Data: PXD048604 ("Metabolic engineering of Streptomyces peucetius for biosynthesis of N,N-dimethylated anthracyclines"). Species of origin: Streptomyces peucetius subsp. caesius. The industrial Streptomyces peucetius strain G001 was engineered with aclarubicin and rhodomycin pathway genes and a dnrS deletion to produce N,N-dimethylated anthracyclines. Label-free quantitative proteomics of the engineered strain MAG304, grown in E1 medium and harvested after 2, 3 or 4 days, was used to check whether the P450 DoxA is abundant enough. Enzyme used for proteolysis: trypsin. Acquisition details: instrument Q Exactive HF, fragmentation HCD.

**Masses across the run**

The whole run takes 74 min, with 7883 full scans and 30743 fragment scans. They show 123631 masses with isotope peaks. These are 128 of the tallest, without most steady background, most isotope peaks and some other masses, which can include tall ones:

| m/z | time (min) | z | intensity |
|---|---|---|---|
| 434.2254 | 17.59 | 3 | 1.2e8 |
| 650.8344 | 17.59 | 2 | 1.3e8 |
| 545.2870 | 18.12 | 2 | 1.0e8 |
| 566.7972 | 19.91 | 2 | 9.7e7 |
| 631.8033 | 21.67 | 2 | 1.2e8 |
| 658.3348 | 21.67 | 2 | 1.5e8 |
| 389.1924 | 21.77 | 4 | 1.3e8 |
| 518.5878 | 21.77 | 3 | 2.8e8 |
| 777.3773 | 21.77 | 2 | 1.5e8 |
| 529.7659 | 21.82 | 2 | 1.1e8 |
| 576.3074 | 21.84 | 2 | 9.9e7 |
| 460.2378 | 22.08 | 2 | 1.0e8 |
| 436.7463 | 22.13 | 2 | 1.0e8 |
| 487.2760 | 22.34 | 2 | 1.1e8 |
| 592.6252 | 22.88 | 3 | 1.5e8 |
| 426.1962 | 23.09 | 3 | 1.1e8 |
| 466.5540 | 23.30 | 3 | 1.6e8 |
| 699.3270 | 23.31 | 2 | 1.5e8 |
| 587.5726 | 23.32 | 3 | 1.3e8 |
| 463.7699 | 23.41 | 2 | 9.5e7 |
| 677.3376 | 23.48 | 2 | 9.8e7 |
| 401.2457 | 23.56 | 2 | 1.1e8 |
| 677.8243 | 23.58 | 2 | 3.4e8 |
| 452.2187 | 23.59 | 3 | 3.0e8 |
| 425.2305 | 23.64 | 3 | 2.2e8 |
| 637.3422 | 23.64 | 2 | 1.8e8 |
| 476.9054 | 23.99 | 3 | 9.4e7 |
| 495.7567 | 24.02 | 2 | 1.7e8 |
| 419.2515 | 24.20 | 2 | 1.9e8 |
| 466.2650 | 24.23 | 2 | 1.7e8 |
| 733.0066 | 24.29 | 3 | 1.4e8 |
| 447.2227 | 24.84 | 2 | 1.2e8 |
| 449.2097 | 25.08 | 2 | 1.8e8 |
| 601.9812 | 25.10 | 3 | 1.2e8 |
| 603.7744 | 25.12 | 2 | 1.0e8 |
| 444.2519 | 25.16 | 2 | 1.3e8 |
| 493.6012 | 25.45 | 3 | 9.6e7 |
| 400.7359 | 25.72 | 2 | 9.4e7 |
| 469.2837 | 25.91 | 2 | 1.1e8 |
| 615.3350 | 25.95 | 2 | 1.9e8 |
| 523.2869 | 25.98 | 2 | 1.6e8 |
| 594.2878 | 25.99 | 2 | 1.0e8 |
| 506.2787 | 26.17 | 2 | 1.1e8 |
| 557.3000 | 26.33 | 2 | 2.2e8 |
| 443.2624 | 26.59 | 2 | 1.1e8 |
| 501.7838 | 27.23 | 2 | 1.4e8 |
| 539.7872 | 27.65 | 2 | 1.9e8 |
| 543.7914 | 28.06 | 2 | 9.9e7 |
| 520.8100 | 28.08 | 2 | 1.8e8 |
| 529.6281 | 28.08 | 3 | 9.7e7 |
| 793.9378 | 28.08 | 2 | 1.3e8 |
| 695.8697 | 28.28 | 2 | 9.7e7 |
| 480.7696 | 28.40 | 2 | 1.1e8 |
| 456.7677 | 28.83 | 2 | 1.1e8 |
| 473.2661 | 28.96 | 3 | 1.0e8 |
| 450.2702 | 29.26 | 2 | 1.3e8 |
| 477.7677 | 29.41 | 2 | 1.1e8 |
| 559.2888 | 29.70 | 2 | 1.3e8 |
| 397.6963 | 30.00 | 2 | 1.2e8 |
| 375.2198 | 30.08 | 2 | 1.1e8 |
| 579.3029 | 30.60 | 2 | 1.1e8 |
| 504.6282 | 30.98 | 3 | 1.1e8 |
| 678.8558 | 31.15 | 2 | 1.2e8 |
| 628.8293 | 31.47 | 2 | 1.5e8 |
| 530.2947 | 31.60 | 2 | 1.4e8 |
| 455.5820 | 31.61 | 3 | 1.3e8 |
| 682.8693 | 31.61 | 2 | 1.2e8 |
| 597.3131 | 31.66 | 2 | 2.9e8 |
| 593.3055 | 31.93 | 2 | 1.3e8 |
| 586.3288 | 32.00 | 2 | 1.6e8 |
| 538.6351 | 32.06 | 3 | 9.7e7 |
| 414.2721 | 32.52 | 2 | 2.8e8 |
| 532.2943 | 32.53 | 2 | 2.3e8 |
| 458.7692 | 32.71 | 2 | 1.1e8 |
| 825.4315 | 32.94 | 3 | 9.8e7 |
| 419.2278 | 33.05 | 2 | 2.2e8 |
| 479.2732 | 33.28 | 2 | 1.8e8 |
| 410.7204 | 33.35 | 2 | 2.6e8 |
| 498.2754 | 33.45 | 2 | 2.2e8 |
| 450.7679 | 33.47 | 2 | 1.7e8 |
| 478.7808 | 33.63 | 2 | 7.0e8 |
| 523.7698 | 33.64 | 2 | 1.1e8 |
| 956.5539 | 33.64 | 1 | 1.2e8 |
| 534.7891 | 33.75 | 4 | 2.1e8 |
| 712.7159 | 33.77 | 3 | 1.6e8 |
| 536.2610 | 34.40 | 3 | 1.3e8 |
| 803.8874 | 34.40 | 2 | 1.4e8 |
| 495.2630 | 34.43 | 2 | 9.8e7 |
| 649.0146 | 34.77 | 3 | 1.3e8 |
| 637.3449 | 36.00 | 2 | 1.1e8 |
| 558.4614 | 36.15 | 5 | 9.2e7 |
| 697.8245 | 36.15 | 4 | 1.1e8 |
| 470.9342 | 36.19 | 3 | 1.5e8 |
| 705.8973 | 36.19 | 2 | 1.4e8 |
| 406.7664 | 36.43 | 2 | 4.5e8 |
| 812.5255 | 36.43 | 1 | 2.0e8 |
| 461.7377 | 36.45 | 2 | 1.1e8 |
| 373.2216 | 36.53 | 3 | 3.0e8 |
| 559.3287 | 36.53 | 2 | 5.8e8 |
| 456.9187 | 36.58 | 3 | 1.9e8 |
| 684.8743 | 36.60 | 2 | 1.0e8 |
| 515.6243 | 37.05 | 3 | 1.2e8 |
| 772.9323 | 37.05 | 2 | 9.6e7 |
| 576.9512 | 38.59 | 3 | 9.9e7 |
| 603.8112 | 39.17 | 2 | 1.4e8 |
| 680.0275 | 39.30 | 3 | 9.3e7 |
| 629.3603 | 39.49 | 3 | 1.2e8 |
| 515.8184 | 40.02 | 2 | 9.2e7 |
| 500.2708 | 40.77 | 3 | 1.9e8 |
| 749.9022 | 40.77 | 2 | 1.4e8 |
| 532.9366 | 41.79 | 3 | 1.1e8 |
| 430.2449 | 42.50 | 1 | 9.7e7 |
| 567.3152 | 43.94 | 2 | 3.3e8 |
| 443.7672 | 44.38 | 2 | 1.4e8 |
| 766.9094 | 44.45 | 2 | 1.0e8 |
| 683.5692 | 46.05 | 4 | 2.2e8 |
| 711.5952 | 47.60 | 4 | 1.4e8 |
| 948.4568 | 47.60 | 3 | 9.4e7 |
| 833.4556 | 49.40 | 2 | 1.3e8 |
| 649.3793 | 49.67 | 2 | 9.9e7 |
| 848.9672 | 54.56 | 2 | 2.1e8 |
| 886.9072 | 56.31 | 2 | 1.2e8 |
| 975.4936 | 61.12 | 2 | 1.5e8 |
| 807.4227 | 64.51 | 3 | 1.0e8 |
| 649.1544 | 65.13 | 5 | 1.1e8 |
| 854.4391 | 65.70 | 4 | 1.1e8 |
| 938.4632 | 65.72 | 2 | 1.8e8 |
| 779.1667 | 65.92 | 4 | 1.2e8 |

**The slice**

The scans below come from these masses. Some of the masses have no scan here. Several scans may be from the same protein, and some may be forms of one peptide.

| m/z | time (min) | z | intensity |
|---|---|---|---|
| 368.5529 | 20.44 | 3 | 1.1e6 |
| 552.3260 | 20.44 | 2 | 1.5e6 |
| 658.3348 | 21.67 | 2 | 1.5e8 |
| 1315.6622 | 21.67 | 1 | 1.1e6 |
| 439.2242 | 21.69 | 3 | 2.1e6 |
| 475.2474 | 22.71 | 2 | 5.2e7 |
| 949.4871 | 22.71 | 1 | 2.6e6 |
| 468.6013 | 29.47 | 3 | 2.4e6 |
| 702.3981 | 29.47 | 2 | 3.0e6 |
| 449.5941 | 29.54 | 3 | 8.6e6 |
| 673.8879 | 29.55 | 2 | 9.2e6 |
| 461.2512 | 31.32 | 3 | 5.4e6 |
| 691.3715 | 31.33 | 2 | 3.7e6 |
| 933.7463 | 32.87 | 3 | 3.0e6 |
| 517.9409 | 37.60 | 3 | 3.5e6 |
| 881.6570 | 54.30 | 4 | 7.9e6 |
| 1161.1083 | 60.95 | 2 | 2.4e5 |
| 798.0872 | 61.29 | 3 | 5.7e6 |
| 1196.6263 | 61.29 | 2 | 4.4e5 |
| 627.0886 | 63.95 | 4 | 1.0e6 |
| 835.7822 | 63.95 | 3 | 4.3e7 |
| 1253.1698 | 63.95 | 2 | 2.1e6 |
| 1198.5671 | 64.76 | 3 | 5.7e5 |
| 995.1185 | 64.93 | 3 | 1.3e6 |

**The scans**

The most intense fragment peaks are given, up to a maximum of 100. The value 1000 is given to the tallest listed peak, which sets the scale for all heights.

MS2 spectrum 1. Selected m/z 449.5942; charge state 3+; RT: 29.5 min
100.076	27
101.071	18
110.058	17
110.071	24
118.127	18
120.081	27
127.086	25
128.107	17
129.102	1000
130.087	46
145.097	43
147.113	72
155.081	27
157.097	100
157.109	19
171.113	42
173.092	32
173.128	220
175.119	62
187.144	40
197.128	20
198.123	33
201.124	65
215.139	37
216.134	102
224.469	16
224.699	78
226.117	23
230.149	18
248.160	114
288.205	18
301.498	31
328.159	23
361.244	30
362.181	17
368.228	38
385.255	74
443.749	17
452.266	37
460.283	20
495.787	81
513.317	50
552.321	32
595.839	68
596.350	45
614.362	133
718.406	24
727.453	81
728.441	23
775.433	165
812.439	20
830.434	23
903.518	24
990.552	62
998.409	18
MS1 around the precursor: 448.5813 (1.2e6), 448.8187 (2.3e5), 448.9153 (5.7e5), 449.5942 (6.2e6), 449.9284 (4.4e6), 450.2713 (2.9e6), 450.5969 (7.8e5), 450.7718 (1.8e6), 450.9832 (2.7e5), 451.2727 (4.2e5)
Proposed peptide: GVSLSKGGNVSLTK
Est. probability: 0.99
From: TerD family protein (OGH68_10700, A0ABY6I829)
What each peak is: 147.113: y1, 248.160: y2, 361.244: y3, 718.406: y7, 775.433: y8, 903.518: y9, 452.266: y9(2+), 990.552: y10, 495.787: y10(2+), 552.321: y11(2+), 595.839: y12(2+), 157.097: b2, 130.087: y1-17, 230.149: y2-18, 443.749: y9-17(2+), 226.117: b3-18, 129.102: a2, 216.134: a3, 173.128: SL-28 internal, 187.144: LT-28 internal, 197.128: LT-18 internal, 201.124: SL internal, 215.139: LT internal, 328.159: GGNV internal

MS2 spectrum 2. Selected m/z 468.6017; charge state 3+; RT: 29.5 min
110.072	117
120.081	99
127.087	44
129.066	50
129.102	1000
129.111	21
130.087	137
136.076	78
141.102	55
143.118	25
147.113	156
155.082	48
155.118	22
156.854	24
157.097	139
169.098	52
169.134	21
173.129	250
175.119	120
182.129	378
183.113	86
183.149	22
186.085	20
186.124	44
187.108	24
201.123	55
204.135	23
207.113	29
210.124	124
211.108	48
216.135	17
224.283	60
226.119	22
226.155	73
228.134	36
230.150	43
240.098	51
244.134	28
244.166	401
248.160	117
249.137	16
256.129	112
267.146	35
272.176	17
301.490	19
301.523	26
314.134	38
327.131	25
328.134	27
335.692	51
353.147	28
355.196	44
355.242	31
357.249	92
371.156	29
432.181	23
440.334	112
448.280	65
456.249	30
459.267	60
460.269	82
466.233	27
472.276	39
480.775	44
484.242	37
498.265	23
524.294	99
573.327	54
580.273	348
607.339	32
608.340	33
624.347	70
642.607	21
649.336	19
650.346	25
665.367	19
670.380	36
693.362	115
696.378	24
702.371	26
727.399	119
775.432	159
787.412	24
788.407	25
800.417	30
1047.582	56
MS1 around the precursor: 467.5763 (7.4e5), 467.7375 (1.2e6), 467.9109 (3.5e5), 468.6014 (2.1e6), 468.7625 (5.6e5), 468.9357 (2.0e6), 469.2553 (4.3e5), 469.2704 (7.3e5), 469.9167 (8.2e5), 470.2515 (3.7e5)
Against scan 1, the neutral mass is about 57.02 Da heavier. Recurring here: that scan's b2, y1, y2 and y8. Moved by the same mass, divided by the ion's charge: that scan's y9(2+) to 480.775, y10 to 1047.582, y10(2+) to 524.294, y12(2+) to 624.347.
Proposed peptide: GVSLSK[Carbamidomethyl]GGNVSLTK
Est. probability: 0.75
From: TerD family protein (OGH68_10700, A0ABY6I829), if the peptide is right
What each peak is: 147.113: y1, 248.160: y2, 448.280: y4, 775.432: y8, 480.775: y9(2+), 1047.582: y10, 524.294: y10(2+), 624.347: y12(2+), 157.097: b2, 130.087: y1-17, 230.150: y2-18, 665.367: y13-17(2+), 226.119: b3-18, 129.102: a2, 216.135: a3

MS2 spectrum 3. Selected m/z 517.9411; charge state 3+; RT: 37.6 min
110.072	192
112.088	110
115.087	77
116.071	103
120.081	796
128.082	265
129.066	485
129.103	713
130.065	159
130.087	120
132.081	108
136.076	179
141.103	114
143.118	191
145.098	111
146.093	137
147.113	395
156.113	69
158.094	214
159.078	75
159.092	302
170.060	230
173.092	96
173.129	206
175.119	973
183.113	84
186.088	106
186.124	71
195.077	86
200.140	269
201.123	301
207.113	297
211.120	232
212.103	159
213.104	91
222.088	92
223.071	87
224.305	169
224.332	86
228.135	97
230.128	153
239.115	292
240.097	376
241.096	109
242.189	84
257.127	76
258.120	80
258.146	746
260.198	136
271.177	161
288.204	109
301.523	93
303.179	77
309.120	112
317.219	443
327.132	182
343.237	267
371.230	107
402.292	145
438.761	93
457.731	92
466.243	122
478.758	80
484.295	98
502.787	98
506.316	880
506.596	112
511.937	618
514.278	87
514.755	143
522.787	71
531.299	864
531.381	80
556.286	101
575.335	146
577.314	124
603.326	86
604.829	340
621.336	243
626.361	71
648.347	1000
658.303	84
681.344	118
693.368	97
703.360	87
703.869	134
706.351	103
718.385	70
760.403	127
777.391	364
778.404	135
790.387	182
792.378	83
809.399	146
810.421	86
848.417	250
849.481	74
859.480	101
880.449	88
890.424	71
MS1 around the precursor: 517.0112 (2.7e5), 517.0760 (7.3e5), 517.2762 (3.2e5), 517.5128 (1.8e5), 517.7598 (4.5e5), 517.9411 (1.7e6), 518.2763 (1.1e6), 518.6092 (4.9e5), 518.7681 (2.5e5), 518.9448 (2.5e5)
Proposed peptide: QQSFGQVRN[Deamidated]AFIR
Est. probability: 0.98
From: TerD family protein (OGH68_10700, A0ABY6I829)
What each peak is: 175.119: y1, 288.204: y2, 506.316: y4, 621.336: y5, 438.761: y7(2+), 502.787: y8(2+), 531.299: y9(2+), 604.829: y10(2+), 648.347: y11(2+), 257.127: b2, 466.243: b8(2+), 158.094: y1-17, 271.177: y2-17, 760.403: y6-17, 859.480: y7-17, 522.787: y9-17(2+), 703.869: y12-17(2+), 239.115: b2-18, 240.097: b2-17, 327.132: b3-17, 658.303: b6-18, 457.731: b8-17(2+), 514.755: b9-18(2+), 511.937: precursor-18(3+), 186.088: GQ internal, 200.140: QV-28 internal, 228.135: QV internal, 112.088: imm. R-17, 120.081: imm. F

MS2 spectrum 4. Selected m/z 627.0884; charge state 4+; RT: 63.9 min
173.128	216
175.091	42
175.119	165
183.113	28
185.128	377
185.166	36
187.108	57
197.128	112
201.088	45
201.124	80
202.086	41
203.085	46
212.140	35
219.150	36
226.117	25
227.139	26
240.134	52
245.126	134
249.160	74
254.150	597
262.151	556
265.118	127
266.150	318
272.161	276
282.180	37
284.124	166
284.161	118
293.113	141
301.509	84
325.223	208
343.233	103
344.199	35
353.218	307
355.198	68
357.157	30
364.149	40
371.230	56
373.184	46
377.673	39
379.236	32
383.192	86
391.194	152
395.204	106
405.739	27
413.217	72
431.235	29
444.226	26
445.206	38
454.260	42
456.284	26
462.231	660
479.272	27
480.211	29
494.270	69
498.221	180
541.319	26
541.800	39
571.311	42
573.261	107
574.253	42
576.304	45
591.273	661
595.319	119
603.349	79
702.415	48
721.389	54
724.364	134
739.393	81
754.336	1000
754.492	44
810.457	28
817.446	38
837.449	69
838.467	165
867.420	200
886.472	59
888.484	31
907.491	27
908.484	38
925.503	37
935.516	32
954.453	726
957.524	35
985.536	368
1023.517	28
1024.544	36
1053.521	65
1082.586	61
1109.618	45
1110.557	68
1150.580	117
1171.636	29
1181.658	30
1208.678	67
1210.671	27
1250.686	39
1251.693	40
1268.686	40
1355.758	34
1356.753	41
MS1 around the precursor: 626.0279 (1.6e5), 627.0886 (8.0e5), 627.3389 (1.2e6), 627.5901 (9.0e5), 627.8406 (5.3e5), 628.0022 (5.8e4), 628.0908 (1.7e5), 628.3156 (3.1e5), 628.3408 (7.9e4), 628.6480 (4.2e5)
Proposed peptide: LASVPADVDKIVFPVSIYEAESR
Est. probability: 0.99
From: TerD family protein (OGH68_10700, A0ABY6I829)
What each peak is: 175.119: y1, 262.151: y2, 391.194: y3, 462.231: y4, 591.273: y5, 754.336: y6, 377.673: y6(2+), 867.420: y7, 954.453: y8, 1053.521: y9, 1150.580: y10, 185.128: b2, 272.161: b3, 371.230: b4, 1109.618: b11, 1208.678: b12, 1355.758: b13, 245.126: y2-17, 373.184: y3-18, 445.206: y4-17, 573.261: y5-18, 254.150: b3-18, 353.218: b4-18, 343.233: a4, 173.128: SI-28 internal, 183.113: SI-18 internal, 187.108: SV internal, 197.128: VP internal, 201.088: EA internal, 201.124: SI internal, 265.118: YE-28 internal, 266.150: SVP-18 internal, 284.124: PAD internal, 284.161: SVP internal, 293.113: YE internal, 344.199: VFP internal, 355.198: ASVP internal, 364.149: YEA internal, 383.192: VPAD internal, 456.284: VDKI internal, 498.221: PADVD internal, 1356.753: b13 iso1

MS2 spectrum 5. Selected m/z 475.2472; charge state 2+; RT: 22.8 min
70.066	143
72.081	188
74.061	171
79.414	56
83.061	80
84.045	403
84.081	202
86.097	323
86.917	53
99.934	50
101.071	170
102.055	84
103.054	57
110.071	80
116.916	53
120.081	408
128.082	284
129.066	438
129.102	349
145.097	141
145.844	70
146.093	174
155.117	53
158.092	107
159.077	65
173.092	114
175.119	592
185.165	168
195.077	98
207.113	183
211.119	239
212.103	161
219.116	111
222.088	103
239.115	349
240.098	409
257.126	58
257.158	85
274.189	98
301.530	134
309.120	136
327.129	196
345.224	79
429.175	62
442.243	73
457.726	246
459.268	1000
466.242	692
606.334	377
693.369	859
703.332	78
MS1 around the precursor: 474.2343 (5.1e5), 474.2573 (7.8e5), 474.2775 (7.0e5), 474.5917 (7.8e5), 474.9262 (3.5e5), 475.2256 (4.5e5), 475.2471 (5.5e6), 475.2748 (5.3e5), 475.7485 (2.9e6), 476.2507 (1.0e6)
Proposed peptide: QQSFGQVR
Est. probability: 0.99
From: TerD family protein (OGH68_10700, A0ABY6I829)
What each peak is: 175.119: y1, 274.189: y2, 459.268: y4, 606.334: y5, 693.369: y6, 257.126: b2, 158.092: y1-17, 257.158: y2-17, 442.243: y4-17, 239.115: b2-18, 240.098: b2-17, 327.129: b3-17, 101.071: a1, 466.242: precursor-18(2+), 72.081: imm. V, 84.045: imm. Q-17, 120.081: imm. F

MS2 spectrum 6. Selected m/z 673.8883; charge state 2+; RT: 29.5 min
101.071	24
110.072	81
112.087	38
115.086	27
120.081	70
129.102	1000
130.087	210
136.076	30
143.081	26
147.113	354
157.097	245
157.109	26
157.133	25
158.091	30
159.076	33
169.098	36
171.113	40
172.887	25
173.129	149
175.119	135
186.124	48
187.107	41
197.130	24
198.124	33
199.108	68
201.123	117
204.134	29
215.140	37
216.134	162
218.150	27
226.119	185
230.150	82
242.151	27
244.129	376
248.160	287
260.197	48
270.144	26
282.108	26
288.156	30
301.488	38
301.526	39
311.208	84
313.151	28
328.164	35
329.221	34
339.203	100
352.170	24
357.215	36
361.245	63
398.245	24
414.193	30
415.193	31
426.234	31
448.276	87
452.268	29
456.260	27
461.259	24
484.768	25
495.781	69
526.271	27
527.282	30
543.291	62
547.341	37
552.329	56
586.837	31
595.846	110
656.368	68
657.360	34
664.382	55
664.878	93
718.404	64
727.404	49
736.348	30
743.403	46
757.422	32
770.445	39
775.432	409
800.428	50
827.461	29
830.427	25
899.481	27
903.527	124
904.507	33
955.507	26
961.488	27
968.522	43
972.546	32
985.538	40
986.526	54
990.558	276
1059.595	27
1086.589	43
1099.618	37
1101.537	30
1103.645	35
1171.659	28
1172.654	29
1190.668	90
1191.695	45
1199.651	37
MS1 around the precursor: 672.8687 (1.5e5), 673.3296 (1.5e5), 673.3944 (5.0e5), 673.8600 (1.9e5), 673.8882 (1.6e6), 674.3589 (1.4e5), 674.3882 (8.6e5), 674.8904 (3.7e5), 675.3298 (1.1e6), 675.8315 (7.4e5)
The same neutral mass as scan 1, in a different charge state and at about the same time. Recurring here: scan 1's y7, y8, y9, y9(2+), y10, y10(2+), y11(2+) and y12(2+).
Proposed peptide: GVSLSKGGNVSLTK
Est. probability: 0.99
From: TerD family protein (OGH68_10700, A0ABY6I829)
What each peak is: 147.113: y1, 248.160: y2, 361.245: y3, 448.276: y4, 547.341: y5, 718.404: y7, 775.432: y8, 903.527: y9, 452.268: y9(2+), 990.558: y10, 495.781: y10(2+), 1103.645: y11, 552.329: y11(2+), 1190.668: y12, 595.846: y12(2+), 157.097: b2, 244.129: b3, 357.215: b4, 800.428: b9, 986.526: b11, 1099.618: b12, 130.087: y1-17, 230.150: y2-18, 757.422: y8-18, 972.546: y10-18, 1172.654: y12-18, 586.837: y12-18(2+), 226.119: b3-18, 339.203: b4-18, 426.234: b5-18, 968.522: b11-18, 484.768: b11-18(2+), 129.102: a2, 216.134: a3, 329.221: a4, 664.878: precursor-18(2+), 169.098: VS-18 internal, 173.129: SL-28 internal, 186.124: KG internal, 187.107: VS internal, 197.130: LT-18 internal, 201.123: SL internal, 215.140: LT internal, 270.144: SLS-18 internal, 288.156: SLS internal, 328.164: GGNV internal

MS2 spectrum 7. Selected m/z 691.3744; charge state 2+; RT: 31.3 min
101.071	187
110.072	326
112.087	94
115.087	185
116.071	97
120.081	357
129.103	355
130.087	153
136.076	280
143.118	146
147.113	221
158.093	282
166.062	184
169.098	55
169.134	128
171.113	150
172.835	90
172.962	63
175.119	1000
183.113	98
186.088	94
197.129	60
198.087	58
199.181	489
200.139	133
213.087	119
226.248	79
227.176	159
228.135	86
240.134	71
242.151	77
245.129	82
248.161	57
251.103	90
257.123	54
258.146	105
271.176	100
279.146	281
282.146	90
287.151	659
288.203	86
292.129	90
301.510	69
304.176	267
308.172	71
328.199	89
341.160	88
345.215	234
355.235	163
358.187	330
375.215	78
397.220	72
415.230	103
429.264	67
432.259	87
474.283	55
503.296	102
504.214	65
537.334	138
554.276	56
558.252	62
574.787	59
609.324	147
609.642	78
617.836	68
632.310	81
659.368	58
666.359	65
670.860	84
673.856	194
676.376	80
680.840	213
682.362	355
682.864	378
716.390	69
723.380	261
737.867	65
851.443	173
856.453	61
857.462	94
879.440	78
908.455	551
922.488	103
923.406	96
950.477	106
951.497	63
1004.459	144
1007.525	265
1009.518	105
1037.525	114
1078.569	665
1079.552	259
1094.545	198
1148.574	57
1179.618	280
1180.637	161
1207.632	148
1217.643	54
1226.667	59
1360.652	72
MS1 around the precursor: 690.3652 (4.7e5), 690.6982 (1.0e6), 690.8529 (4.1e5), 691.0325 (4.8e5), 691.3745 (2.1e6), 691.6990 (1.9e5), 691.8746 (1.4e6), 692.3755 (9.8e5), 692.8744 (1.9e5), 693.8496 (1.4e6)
Proposed peptide: FRAVGQGYASGLR
Est. probability: 0.99
From: TerD family protein (OGH68_10700, A0ABY6I829)
What each peak is: 175.119: y1, 288.203: y2, 432.259: y4, 503.296: y5, 666.359: y6, 723.380: y7, 851.443: y8, 908.455: y9, 1007.525: y10, 1078.569: y11, 617.836: y12(2+), 304.176: b2, 375.215: b3, 474.283: b4, 659.368: b6, 716.390: b7, 879.440: b8, 950.477: b9, 1037.525: b10, 1094.545: b11, 1207.632: b12, 158.093: y1-17, 271.176: y2-17, 328.199: y3-17, 415.230: y4-17, 1217.643: y12-17, 609.324: y12-17(2+), 287.151: b2-17, 358.187: b3-17, 922.488: a9, 1009.518: a10, 682.362: precursor-18(2+), 682.864: precursor-17(2+), 143.118: AV-28 internal, 171.113: AV internal, 186.088: GQ internal, 228.135: AVG internal, 240.134: SGL-18 internal, 258.146: SGL internal, 292.129: GYA internal, 101.071: imm. Q, 112.087: imm. R-17, 120.081: imm. F, 136.076: imm. Y

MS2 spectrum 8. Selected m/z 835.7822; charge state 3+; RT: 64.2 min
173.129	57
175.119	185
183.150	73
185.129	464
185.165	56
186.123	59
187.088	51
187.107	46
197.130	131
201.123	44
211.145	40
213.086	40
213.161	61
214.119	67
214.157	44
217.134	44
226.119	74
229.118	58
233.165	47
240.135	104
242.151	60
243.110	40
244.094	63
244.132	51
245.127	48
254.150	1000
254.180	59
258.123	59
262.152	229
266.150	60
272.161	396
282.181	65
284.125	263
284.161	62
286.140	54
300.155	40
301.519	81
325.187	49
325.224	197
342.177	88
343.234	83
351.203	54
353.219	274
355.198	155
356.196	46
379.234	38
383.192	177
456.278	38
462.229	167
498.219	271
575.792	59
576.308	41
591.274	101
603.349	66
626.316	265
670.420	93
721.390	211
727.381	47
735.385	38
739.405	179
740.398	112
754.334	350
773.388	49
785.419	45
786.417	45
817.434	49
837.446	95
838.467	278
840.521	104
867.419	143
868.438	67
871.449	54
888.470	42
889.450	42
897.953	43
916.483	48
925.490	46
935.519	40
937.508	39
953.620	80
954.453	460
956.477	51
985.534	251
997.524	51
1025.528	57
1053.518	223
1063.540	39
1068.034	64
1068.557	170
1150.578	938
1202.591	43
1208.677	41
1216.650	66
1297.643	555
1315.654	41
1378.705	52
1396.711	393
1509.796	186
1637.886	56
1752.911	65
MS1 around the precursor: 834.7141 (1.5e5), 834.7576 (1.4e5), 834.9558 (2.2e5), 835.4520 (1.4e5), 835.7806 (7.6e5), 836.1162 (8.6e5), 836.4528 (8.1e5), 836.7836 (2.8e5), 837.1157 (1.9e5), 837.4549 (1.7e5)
The same neutral mass as scan 4, at another charge and at about the same time. Recurring here: that scan's y2, y4, y5, y6, y7, y8, y9 and y10.
Proposed peptide: LASVPADVDKIVFPVSIYEAESR
Est. probability: 0.99
From: TerD family protein (OGH68_10700, A0ABY6I829)
What each peak is: 175.119: y1, 262.152: y2, 462.229: y4, 591.274: y5, 754.334: y6, 867.419: y7, 954.453: y8, 1053.518: y9, 1150.578: y10, 575.792: y10(2+), 1297.643: y11, 1396.711: y12, 1509.796: y13, 1637.886: y14, 1752.911: y15, 185.129: b2, 272.161: b3, 868.438: b9, 1208.677: b12, 245.127: y2-17, 1378.705: y12-18, 254.150: b3-18, 353.219: b4-18, 173.129: SI-28 internal, 185.165: IV-28 internal, 187.107: SV internal, 197.130: VP internal, 201.123: SI internal, 213.161: IV internal, 266.150: SVP-18 internal, 284.125: PAD internal, 284.161: SVP internal, 286.140: ADV internal, 355.198: ASVP internal, 383.192: VPAD internal, 456.278: VDKI internal, 498.219: PADVD internal, 626.316: PADVDK internal

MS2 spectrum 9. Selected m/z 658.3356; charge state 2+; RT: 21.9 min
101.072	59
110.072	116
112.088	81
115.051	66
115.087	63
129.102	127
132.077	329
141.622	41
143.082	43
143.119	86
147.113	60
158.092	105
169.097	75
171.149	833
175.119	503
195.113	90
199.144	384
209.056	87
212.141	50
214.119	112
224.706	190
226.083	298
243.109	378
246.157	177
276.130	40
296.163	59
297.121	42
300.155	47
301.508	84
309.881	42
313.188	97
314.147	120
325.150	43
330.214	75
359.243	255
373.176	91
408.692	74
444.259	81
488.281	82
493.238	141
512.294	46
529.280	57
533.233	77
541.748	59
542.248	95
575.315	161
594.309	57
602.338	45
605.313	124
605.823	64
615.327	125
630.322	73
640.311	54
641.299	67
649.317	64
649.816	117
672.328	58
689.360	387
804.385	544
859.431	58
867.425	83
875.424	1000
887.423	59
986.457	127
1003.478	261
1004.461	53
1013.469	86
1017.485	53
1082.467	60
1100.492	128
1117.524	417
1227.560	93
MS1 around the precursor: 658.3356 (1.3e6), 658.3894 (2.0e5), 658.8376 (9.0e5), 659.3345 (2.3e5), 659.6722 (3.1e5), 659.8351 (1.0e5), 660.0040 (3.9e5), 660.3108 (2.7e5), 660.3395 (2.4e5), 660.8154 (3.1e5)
Proposed peptide: VVNQADNSELAR
Est. probability: 0.99
From: TerD family protein (OGH68_10700, A0ABY6I829)
What each peak is: 175.119: y1, 246.157: y2, 359.243: y3, 488.281: y4, 575.315: y5, 689.360: y6, 804.385: y7, 875.424: y8, 1003.478: y9, 1117.524: y10, 199.144: b2, 313.188: b3, 158.092: y1-17, 672.328: y6-17, 986.457: y9-17, 493.238: y9-18(2+), 1100.492: y10-17, 296.163: b3-17, 171.149: a2, 649.816: precursor-17(2+), 214.119: VN internal, 243.109: NQ internal, 314.147: NQA internal, 101.072: imm. Q, 112.088: imm. R-17

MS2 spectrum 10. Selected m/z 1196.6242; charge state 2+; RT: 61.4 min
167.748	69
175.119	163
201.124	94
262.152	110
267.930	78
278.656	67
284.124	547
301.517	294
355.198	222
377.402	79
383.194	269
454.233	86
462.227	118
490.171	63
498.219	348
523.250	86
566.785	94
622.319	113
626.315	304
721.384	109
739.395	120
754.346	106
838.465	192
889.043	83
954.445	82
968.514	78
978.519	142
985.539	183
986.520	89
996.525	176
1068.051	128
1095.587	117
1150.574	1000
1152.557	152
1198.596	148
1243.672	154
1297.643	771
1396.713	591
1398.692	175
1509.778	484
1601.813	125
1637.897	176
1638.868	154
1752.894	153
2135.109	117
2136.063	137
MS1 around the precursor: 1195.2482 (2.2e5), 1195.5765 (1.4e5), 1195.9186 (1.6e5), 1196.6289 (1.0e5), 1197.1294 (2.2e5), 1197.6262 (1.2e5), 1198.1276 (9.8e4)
Compared with scan 4, the neutral mass is about 113.09 Da lighter. The peaks in common include that scan's y1, y2, y4, y6, y8 and y10. Shifted by that mass: scan 4's b11 to 996.525 (b10 here), b12 to 1095.587 (b11 here).
Proposed peptide: ASVPADVDKIVFPVSIYEAESR
Est. probability: 0.99
From: TerD family protein (OGH68_10700, A0ABY6I829)
What each peak is: 175.119: y1, 262.152: y2, 462.227: y4, 754.346: y6, 954.445: y8, 1150.574: y10, 1297.643: y11, 1396.713: y12, 1509.778: y13, 1637.897: y14, 1752.894: y15, 2135.109: y19, 1068.051: y19(2+), 355.198: b4, 996.525: b10, 1095.587: b11, 523.250: b6-18, 622.319: b7-18, 978.519: b10-18, 201.124: SI internal, 284.124: PAD internal, 383.194: VPAD internal, 498.219: PADVD internal, 626.315: PADVDK internal

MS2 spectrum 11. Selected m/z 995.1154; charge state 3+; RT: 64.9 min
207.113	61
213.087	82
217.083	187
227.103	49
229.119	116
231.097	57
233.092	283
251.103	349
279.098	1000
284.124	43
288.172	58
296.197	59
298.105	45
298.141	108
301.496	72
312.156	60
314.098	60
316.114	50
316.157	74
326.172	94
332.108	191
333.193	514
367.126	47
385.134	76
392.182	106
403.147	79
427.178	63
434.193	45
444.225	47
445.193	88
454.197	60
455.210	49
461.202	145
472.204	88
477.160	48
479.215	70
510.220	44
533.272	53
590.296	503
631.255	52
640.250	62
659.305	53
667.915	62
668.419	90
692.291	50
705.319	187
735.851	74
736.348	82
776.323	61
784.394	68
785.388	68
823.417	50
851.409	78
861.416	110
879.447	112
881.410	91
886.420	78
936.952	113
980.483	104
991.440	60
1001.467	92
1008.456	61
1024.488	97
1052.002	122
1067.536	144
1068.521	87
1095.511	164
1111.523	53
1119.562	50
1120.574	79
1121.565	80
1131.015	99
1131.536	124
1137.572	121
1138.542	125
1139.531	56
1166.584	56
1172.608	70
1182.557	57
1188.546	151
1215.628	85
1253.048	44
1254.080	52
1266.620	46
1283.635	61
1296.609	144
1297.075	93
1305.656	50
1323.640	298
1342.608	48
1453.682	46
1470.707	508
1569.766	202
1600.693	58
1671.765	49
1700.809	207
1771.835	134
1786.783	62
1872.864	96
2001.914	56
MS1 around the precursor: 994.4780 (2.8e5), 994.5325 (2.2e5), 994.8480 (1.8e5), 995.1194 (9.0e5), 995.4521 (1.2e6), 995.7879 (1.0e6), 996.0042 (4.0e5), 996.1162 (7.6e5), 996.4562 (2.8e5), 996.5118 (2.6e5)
Proposed peptide: YDLSEDASTETAMVFGELYRN[Deamidated]GAEWK
Est. probability: 0.98
From: TerD family protein (OGH68_10700, A0ABY6I829)
What each peak is: 333.193: y2, 533.272: y4, 590.296: y5, 705.319: y6, 861.416: y7, 1024.488: y8, 1137.572: y9, 1266.620: y10, 1323.640: y11, 1470.707: y12, 735.851: y12(2+), 1569.766: y13, 785.388: y13(2+), 1700.809: y14, 1771.835: y15, 886.420: y15(2+), 1872.864: y16, 936.952: y16(2+), 2001.914: y17, 1001.467: y17(2+), 1052.002: y18(2+), 1095.511: y19(2+), 1131.015: y20(2+), 1188.546: y21(2+), 1253.048: y22(2+), 279.098: b2, 392.182: b3, 479.215: b4, 444.225: y3-18, 1119.562: y9-18, 1453.682: y12-17, 461.202: b4-18, 776.323: b7-18, 251.103: a2, 213.087: TE-18 internal, 217.083: SE internal, 229.119: DL internal, 231.097: TE internal, 298.105: EDA-18 internal, 314.098: SED-18 internal, 316.114: EDA internal, 332.108: SED internal, 403.147: SEDA internal, 445.193: DLSE internal, 736.348: y12(2+) iso1

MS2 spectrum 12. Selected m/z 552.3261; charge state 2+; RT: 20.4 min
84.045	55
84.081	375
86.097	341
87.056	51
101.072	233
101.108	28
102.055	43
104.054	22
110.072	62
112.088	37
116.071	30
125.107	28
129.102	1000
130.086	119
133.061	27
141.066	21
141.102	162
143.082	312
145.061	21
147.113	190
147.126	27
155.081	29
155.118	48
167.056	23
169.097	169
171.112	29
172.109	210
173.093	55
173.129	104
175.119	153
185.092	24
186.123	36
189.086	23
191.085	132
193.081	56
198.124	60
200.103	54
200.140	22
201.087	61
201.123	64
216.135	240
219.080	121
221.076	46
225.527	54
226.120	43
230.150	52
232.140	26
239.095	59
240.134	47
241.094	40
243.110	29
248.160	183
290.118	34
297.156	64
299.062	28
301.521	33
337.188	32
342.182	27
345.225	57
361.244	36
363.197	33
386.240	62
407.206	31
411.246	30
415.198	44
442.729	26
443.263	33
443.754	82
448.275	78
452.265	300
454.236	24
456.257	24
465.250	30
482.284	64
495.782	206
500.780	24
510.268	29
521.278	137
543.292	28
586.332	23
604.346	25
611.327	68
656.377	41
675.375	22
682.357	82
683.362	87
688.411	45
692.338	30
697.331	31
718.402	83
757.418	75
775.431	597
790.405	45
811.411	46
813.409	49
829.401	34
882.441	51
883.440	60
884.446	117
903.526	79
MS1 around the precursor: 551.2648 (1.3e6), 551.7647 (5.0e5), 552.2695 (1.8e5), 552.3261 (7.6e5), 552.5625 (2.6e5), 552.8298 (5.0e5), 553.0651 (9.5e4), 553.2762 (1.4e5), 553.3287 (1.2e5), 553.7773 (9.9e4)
Against scan 1, the neutral mass is about 243.12 Da lighter. Recurring here: scan 1's y1, y2, y3, y7, y8, y9, y9(2+) and y10(2+).
Proposed peptide: LSKGGNVSLTK
Est. probability: 0.99
From: TerD family protein (OGH68_10700, A0ABY6I829)
What each peak is: 147.113: y1, 248.160: y2, 361.244: y3, 448.275: y4, 718.402: y7, 775.431: y8, 903.526: y9, 452.265: y9(2+), 495.782: y10(2+), 201.123: b2, 386.240: b4, 443.263: b5, 656.377: b7, 129.102: y1-18, 130.086: y1-17, 230.150: y2-18, 757.418: y8-18, 443.754: y9-17(2+), 363.197: b8-18(2+), 173.129: a2, 84.081: imm. K-17, 86.097: imm. L/I, 87.056: imm. N, 101.108: imm. K

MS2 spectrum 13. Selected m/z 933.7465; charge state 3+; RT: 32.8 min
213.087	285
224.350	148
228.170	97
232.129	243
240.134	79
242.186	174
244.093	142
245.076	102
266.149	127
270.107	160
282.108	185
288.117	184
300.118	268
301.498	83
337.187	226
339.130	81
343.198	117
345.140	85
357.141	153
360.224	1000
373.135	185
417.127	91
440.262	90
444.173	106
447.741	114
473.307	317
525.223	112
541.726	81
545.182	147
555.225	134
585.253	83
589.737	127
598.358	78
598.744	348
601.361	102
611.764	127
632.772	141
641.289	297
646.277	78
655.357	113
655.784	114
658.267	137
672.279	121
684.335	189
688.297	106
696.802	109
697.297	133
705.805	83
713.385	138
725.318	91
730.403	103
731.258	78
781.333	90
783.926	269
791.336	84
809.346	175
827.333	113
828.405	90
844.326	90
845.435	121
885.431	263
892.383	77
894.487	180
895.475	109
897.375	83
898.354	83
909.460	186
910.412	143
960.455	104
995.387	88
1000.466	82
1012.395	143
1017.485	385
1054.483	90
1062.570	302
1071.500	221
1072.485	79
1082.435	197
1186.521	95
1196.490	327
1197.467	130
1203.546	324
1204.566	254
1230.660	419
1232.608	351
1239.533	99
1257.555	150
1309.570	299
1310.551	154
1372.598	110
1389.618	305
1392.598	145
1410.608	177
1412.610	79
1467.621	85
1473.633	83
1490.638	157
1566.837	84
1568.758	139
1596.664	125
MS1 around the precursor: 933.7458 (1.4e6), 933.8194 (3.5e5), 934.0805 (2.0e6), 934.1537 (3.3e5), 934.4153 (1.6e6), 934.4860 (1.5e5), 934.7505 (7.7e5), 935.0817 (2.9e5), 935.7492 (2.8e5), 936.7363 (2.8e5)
Proposed peptide: SPDGSVEHTGDNLTGEGEGDDEQIKVN
Est. probability: 0.99
From: TerD family protein (OGH68_10700, A0ABY6I829)
What each peak is: 232.129: y2, 360.224: y3, 473.307: y4, 601.361: y5, 730.403: y6, 845.435: y7, 960.455: y8, 1017.485: y9, 1203.546: y11, 1389.618: y13, 1490.638: y14, 300.118: b3, 357.141: b4, 444.173: b5, 672.279: b7, 809.346: b8, 1082.435: b11, 541.726: b11(2+), 1196.490: b12, 598.744: b12(2+), 1309.570: b13, 1410.608: b14, 705.805: b14(2+), 1467.621: b15, 1596.664: b16, 343.198: y3-17, 713.385: y6-17, 828.405: y7-17, 1000.466: y9-17, 1186.521: y11-17, 1372.598: y13-17, 1473.633: y14-17, 282.108: b3-18, 339.130: b4-18, 525.223: b6-18, 791.336: b8-18, 892.383: b9-18, 589.737: b12-18(2+), 646.277: b13-18(2+), 1392.598: b14-18, 696.802: b14-18(2+), 697.297: b14-17(2+), 725.318: b15-18(2+), 213.087: PD internal, 228.170: KV internal, 242.186: IK internal, 244.093: GEG internal, 245.076: DE internal, 270.107: PDG internal, 288.117: TGE internal, 345.140: TGEG internal, 373.135: DEQ internal, 417.127: EGDD internal, 585.253: PDGSVE internal

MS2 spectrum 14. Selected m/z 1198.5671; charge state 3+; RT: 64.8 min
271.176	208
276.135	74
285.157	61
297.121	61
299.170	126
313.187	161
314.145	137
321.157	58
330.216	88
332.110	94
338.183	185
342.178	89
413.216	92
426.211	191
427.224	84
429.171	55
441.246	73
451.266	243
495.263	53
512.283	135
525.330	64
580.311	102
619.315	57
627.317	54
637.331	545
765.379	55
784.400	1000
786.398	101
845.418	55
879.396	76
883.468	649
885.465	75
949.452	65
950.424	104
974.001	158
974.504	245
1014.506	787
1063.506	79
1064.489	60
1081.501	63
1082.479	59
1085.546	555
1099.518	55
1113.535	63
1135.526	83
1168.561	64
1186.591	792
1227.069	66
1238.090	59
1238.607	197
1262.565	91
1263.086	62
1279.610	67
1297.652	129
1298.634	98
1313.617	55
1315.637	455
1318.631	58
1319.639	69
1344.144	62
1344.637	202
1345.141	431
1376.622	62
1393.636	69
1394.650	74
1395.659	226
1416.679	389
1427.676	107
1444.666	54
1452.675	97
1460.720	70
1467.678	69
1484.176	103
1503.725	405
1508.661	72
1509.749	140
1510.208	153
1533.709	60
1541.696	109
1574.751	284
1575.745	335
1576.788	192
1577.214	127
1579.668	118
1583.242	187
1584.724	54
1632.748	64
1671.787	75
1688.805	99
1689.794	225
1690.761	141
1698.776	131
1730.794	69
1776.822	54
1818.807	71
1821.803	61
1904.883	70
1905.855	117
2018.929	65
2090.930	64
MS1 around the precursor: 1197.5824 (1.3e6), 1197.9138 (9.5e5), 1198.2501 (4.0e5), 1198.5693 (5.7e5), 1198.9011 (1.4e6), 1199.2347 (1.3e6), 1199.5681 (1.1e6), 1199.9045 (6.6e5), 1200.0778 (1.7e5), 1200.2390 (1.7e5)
Proposed peptide: VVNQADNSELARYDLSEDASTETAMVFGELYR
Est. probability: 0.99
From: TerD family protein (OGH68_10700, A0ABY6I829)
What each peak is: 338.183: y2, 451.266: y3, 580.311: y4, 637.331: y5, 784.400: y6, 883.468: y7, 1014.506: y8, 1085.546: y9, 1186.591: y10, 1315.637: y11, 1416.679: y12, 1503.725: y13, 1574.751: y14, 1689.794: y15, 1818.807: y16, 1905.855: y17, 2018.929: y18, 1227.069: y21(2+), 1484.176: y26(2+), 1541.696: y27(2+), 1577.214: y28(2+), 313.187: b3, 441.246: b4, 512.283: b5, 627.317: b6, 1297.652: b12, 1460.720: b13, 1575.745: b14, 1688.805: b15, 1904.883: b17, 2090.930: b19, 321.157: y2-17, 619.315: y5-18, 1632.748: y29-17(2+), 495.263: b5-17, 1671.787: b15-17, 314.145: NQA internal, 332.110: SED internal, 342.178: VNQ internal, 413.216: VNQA internal, 429.171: NQAD internal

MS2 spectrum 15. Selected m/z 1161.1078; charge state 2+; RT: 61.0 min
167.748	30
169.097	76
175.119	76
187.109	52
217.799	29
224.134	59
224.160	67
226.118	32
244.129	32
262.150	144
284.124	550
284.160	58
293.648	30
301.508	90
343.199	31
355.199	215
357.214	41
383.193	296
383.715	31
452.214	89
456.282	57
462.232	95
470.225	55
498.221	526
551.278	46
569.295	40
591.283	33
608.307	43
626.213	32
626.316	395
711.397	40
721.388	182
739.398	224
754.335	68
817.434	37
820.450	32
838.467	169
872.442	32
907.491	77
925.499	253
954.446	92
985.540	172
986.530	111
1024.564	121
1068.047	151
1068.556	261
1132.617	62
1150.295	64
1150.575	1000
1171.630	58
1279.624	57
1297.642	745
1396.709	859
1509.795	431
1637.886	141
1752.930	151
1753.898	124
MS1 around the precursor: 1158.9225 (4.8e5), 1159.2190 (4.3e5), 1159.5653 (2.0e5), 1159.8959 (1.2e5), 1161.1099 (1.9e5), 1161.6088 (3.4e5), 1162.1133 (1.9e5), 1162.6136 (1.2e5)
Relative to scan 10, the neutral mass is about 71.03 Da lighter. Recurring here: that scan's y8, y10, y11, y12, y13, y14, y15 and y19(2+). Shifted by that mass: that scan's b4 to 284.160 (b3 here), b10 to 925.499 (b9 here), b11 to 1024.564 (b10 here).
Proposed peptide: SVPADVDKIVFPVSIYEAESR
Est. probability: 0.99
From: TerD family protein (OGH68_10700, A0ABY6I829)
What each peak is: 175.119: y1, 262.150: y2, 462.232: y4, 591.283: y5, 754.335: y6, 954.446: y8, 1150.575: y10, 1297.642: y11, 1396.709: y12, 1509.795: y13, 1637.886: y14, 1752.930: y15, 1068.047: y19(2+), 187.109: b2, 284.160: b3, 355.199: b4, 470.225: b5, 569.295: b6, 925.499: b9, 1024.564: b10, 1171.630: b11, 1279.624: y11-18, 169.097: b2-18, 452.214: b5-18, 551.278: b6-18, 907.491: b9-18, 244.129: DK internal, 284.124: PAD internal, 343.199: VDK internal, 357.214: DKI internal, 383.193: VPAD internal, 456.282: VDKI internal, 498.221: PADVD internal, 626.316: PADVDK internal, 1068.556: y19(2+) iso1

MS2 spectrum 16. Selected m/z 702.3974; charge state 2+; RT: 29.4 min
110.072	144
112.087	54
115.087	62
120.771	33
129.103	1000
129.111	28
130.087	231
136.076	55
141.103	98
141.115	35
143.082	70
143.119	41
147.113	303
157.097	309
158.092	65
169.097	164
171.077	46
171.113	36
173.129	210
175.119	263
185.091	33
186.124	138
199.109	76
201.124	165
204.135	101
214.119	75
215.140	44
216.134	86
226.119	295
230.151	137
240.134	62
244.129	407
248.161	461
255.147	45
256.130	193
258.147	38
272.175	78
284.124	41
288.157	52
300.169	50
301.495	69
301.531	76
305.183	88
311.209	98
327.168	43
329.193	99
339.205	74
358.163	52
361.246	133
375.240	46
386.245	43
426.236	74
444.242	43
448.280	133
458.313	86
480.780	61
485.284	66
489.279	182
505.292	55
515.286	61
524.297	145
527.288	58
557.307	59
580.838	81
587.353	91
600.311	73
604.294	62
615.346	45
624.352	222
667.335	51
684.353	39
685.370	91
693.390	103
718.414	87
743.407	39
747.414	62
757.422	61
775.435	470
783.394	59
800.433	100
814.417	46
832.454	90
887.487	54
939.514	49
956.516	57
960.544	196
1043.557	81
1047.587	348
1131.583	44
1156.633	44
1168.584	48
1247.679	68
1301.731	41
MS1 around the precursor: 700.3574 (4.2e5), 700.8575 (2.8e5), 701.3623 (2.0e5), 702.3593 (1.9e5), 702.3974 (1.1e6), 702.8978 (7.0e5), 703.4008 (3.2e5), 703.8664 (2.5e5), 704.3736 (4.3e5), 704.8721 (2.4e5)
Against scan 6, this peptide measures about 57.02 Da heavier. The peaks in common include that scan's b2, b3, y1, y2, y3, y4, y7 and y8. Moved by the same mass, divided by the ion's charge: that scan's b11 to 1043.557, b12 to 1156.633, y9 to 960.544, y9(2+) to 480.780, y10 to 1047.587.
Proposed peptide: GVSLSK[Carbamidomethyl]GGNVSLTK
Est. probability: 0.75
From: TerD family protein (OGH68_10700, A0ABY6I829), if the peptide is right
What each peak is: 147.113: y1, 248.161: y2, 361.246: y3, 448.280: y4, 718.414: y7, 775.435: y8, 960.544: y9, 480.780: y9(2+), 1047.587: y10, 524.297: y10(2+), 580.838: y11(2+), 1247.679: y12, 624.352: y12(2+), 157.097: b2, 244.129: b3, 444.242: b5, 743.407: b8, 956.516: b10, 1043.557: b11, 1156.633: b12, 130.087: y1-17, 230.151: y2-18, 757.422: y8-18, 515.286: y10-18(2+), 615.346: y12-18(2+), 226.119: b3-18, 339.205: b4-18, 426.236: b5-18, 129.103: a2, 216.134: a3, 693.390: precursor-18(2+), 173.129: SL-28 internal, 186.124: NV-28 internal, 201.124: SL internal, 214.119: NV internal, 215.140: LT internal, 288.157: SLS internal, 300.169: K[Carbamidomethyl]GG internal

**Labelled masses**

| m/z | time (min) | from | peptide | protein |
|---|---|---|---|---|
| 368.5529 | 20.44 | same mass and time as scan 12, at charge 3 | LSKGGNVSLTK | TerD family protein (A0ABY6I829) |
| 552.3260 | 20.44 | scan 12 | LSKGGNVSLTK | TerD family protein (A0ABY6I829) |
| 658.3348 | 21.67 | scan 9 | VVNQADNSELAR | TerD family protein (A0ABY6I829) |
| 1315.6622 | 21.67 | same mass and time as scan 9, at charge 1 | VVNQADNSELAR | TerD family protein (A0ABY6I829) |
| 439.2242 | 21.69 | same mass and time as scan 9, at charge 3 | VVNQADNSELAR | TerD family protein (A0ABY6I829) |
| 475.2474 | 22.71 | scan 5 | QQSFGQVR | TerD family protein (A0ABY6I829) |
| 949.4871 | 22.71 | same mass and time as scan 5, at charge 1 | QQSFGQVR | TerD family protein (A0ABY6I829) |
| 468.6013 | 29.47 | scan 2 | GVSLSK[Carbamidomethyl]GGNVSLTK (uncertain) | TerD family protein (A0ABY6I829), if the peptide is right |
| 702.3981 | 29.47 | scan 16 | GVSLSK[Carbamidomethyl]GGNVSLTK (uncertain) | TerD family protein (A0ABY6I829), if the peptide is right |
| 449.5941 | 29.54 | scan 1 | GVSLSKGGNVSLTK | TerD family protein (A0ABY6I829) |
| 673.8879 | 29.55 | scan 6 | GVSLSKGGNVSLTK | TerD family protein (A0ABY6I829) |
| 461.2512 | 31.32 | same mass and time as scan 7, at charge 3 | FRAVGQGYASGLR | TerD family protein (A0ABY6I829) |
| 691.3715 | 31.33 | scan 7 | FRAVGQGYASGLR | TerD family protein (A0ABY6I829) |
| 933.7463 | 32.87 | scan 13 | SPDGSVEHTGDNLTGEGEGDDEQIKVN | TerD family protein (A0ABY6I829) |
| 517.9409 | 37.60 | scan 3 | QQSFGQVRN[Deamidated]AFIR | TerD family protein (A0ABY6I829) |
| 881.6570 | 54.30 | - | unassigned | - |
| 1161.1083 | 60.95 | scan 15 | SVPADVDKIVFPVSIYEAESR | TerD family protein (A0ABY6I829) |
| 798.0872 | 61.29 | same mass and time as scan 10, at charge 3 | ASVPADVDKIVFPVSIYEAESR | TerD family protein (A0ABY6I829) |
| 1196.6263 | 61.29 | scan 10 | ASVPADVDKIVFPVSIYEAESR | TerD family protein (A0ABY6I829) |
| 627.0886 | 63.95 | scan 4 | LASVPADVDKIVFPVSIYEAESR | TerD family protein (A0ABY6I829) |
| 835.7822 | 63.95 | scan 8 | LASVPADVDKIVFPVSIYEAESR | TerD family protein (A0ABY6I829) |
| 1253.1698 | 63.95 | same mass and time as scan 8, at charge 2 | LASVPADVDKIVFPVSIYEAESR | TerD family protein (A0ABY6I829) |
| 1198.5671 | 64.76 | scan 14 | VVNQADNSELARYDLSEDASTETAMVFGELYR | TerD family protein (A0ABY6I829) |
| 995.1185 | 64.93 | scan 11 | YDLSEDASTETAMVFGELYRN[Deamidated]GAEWK | TerD family protein (A0ABY6I829) |

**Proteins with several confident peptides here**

- Scans 1, 3, 4, 5, 6, 7, 8, 9, 10, 11, 12, 13, 14 and 15: 12 peptides of TerD family protein (OGH68_10700, A0ABY6I829). These scans cover residues 2-15 and 68-181 of its 191 residues. Scans 2 and 16 may belong here too.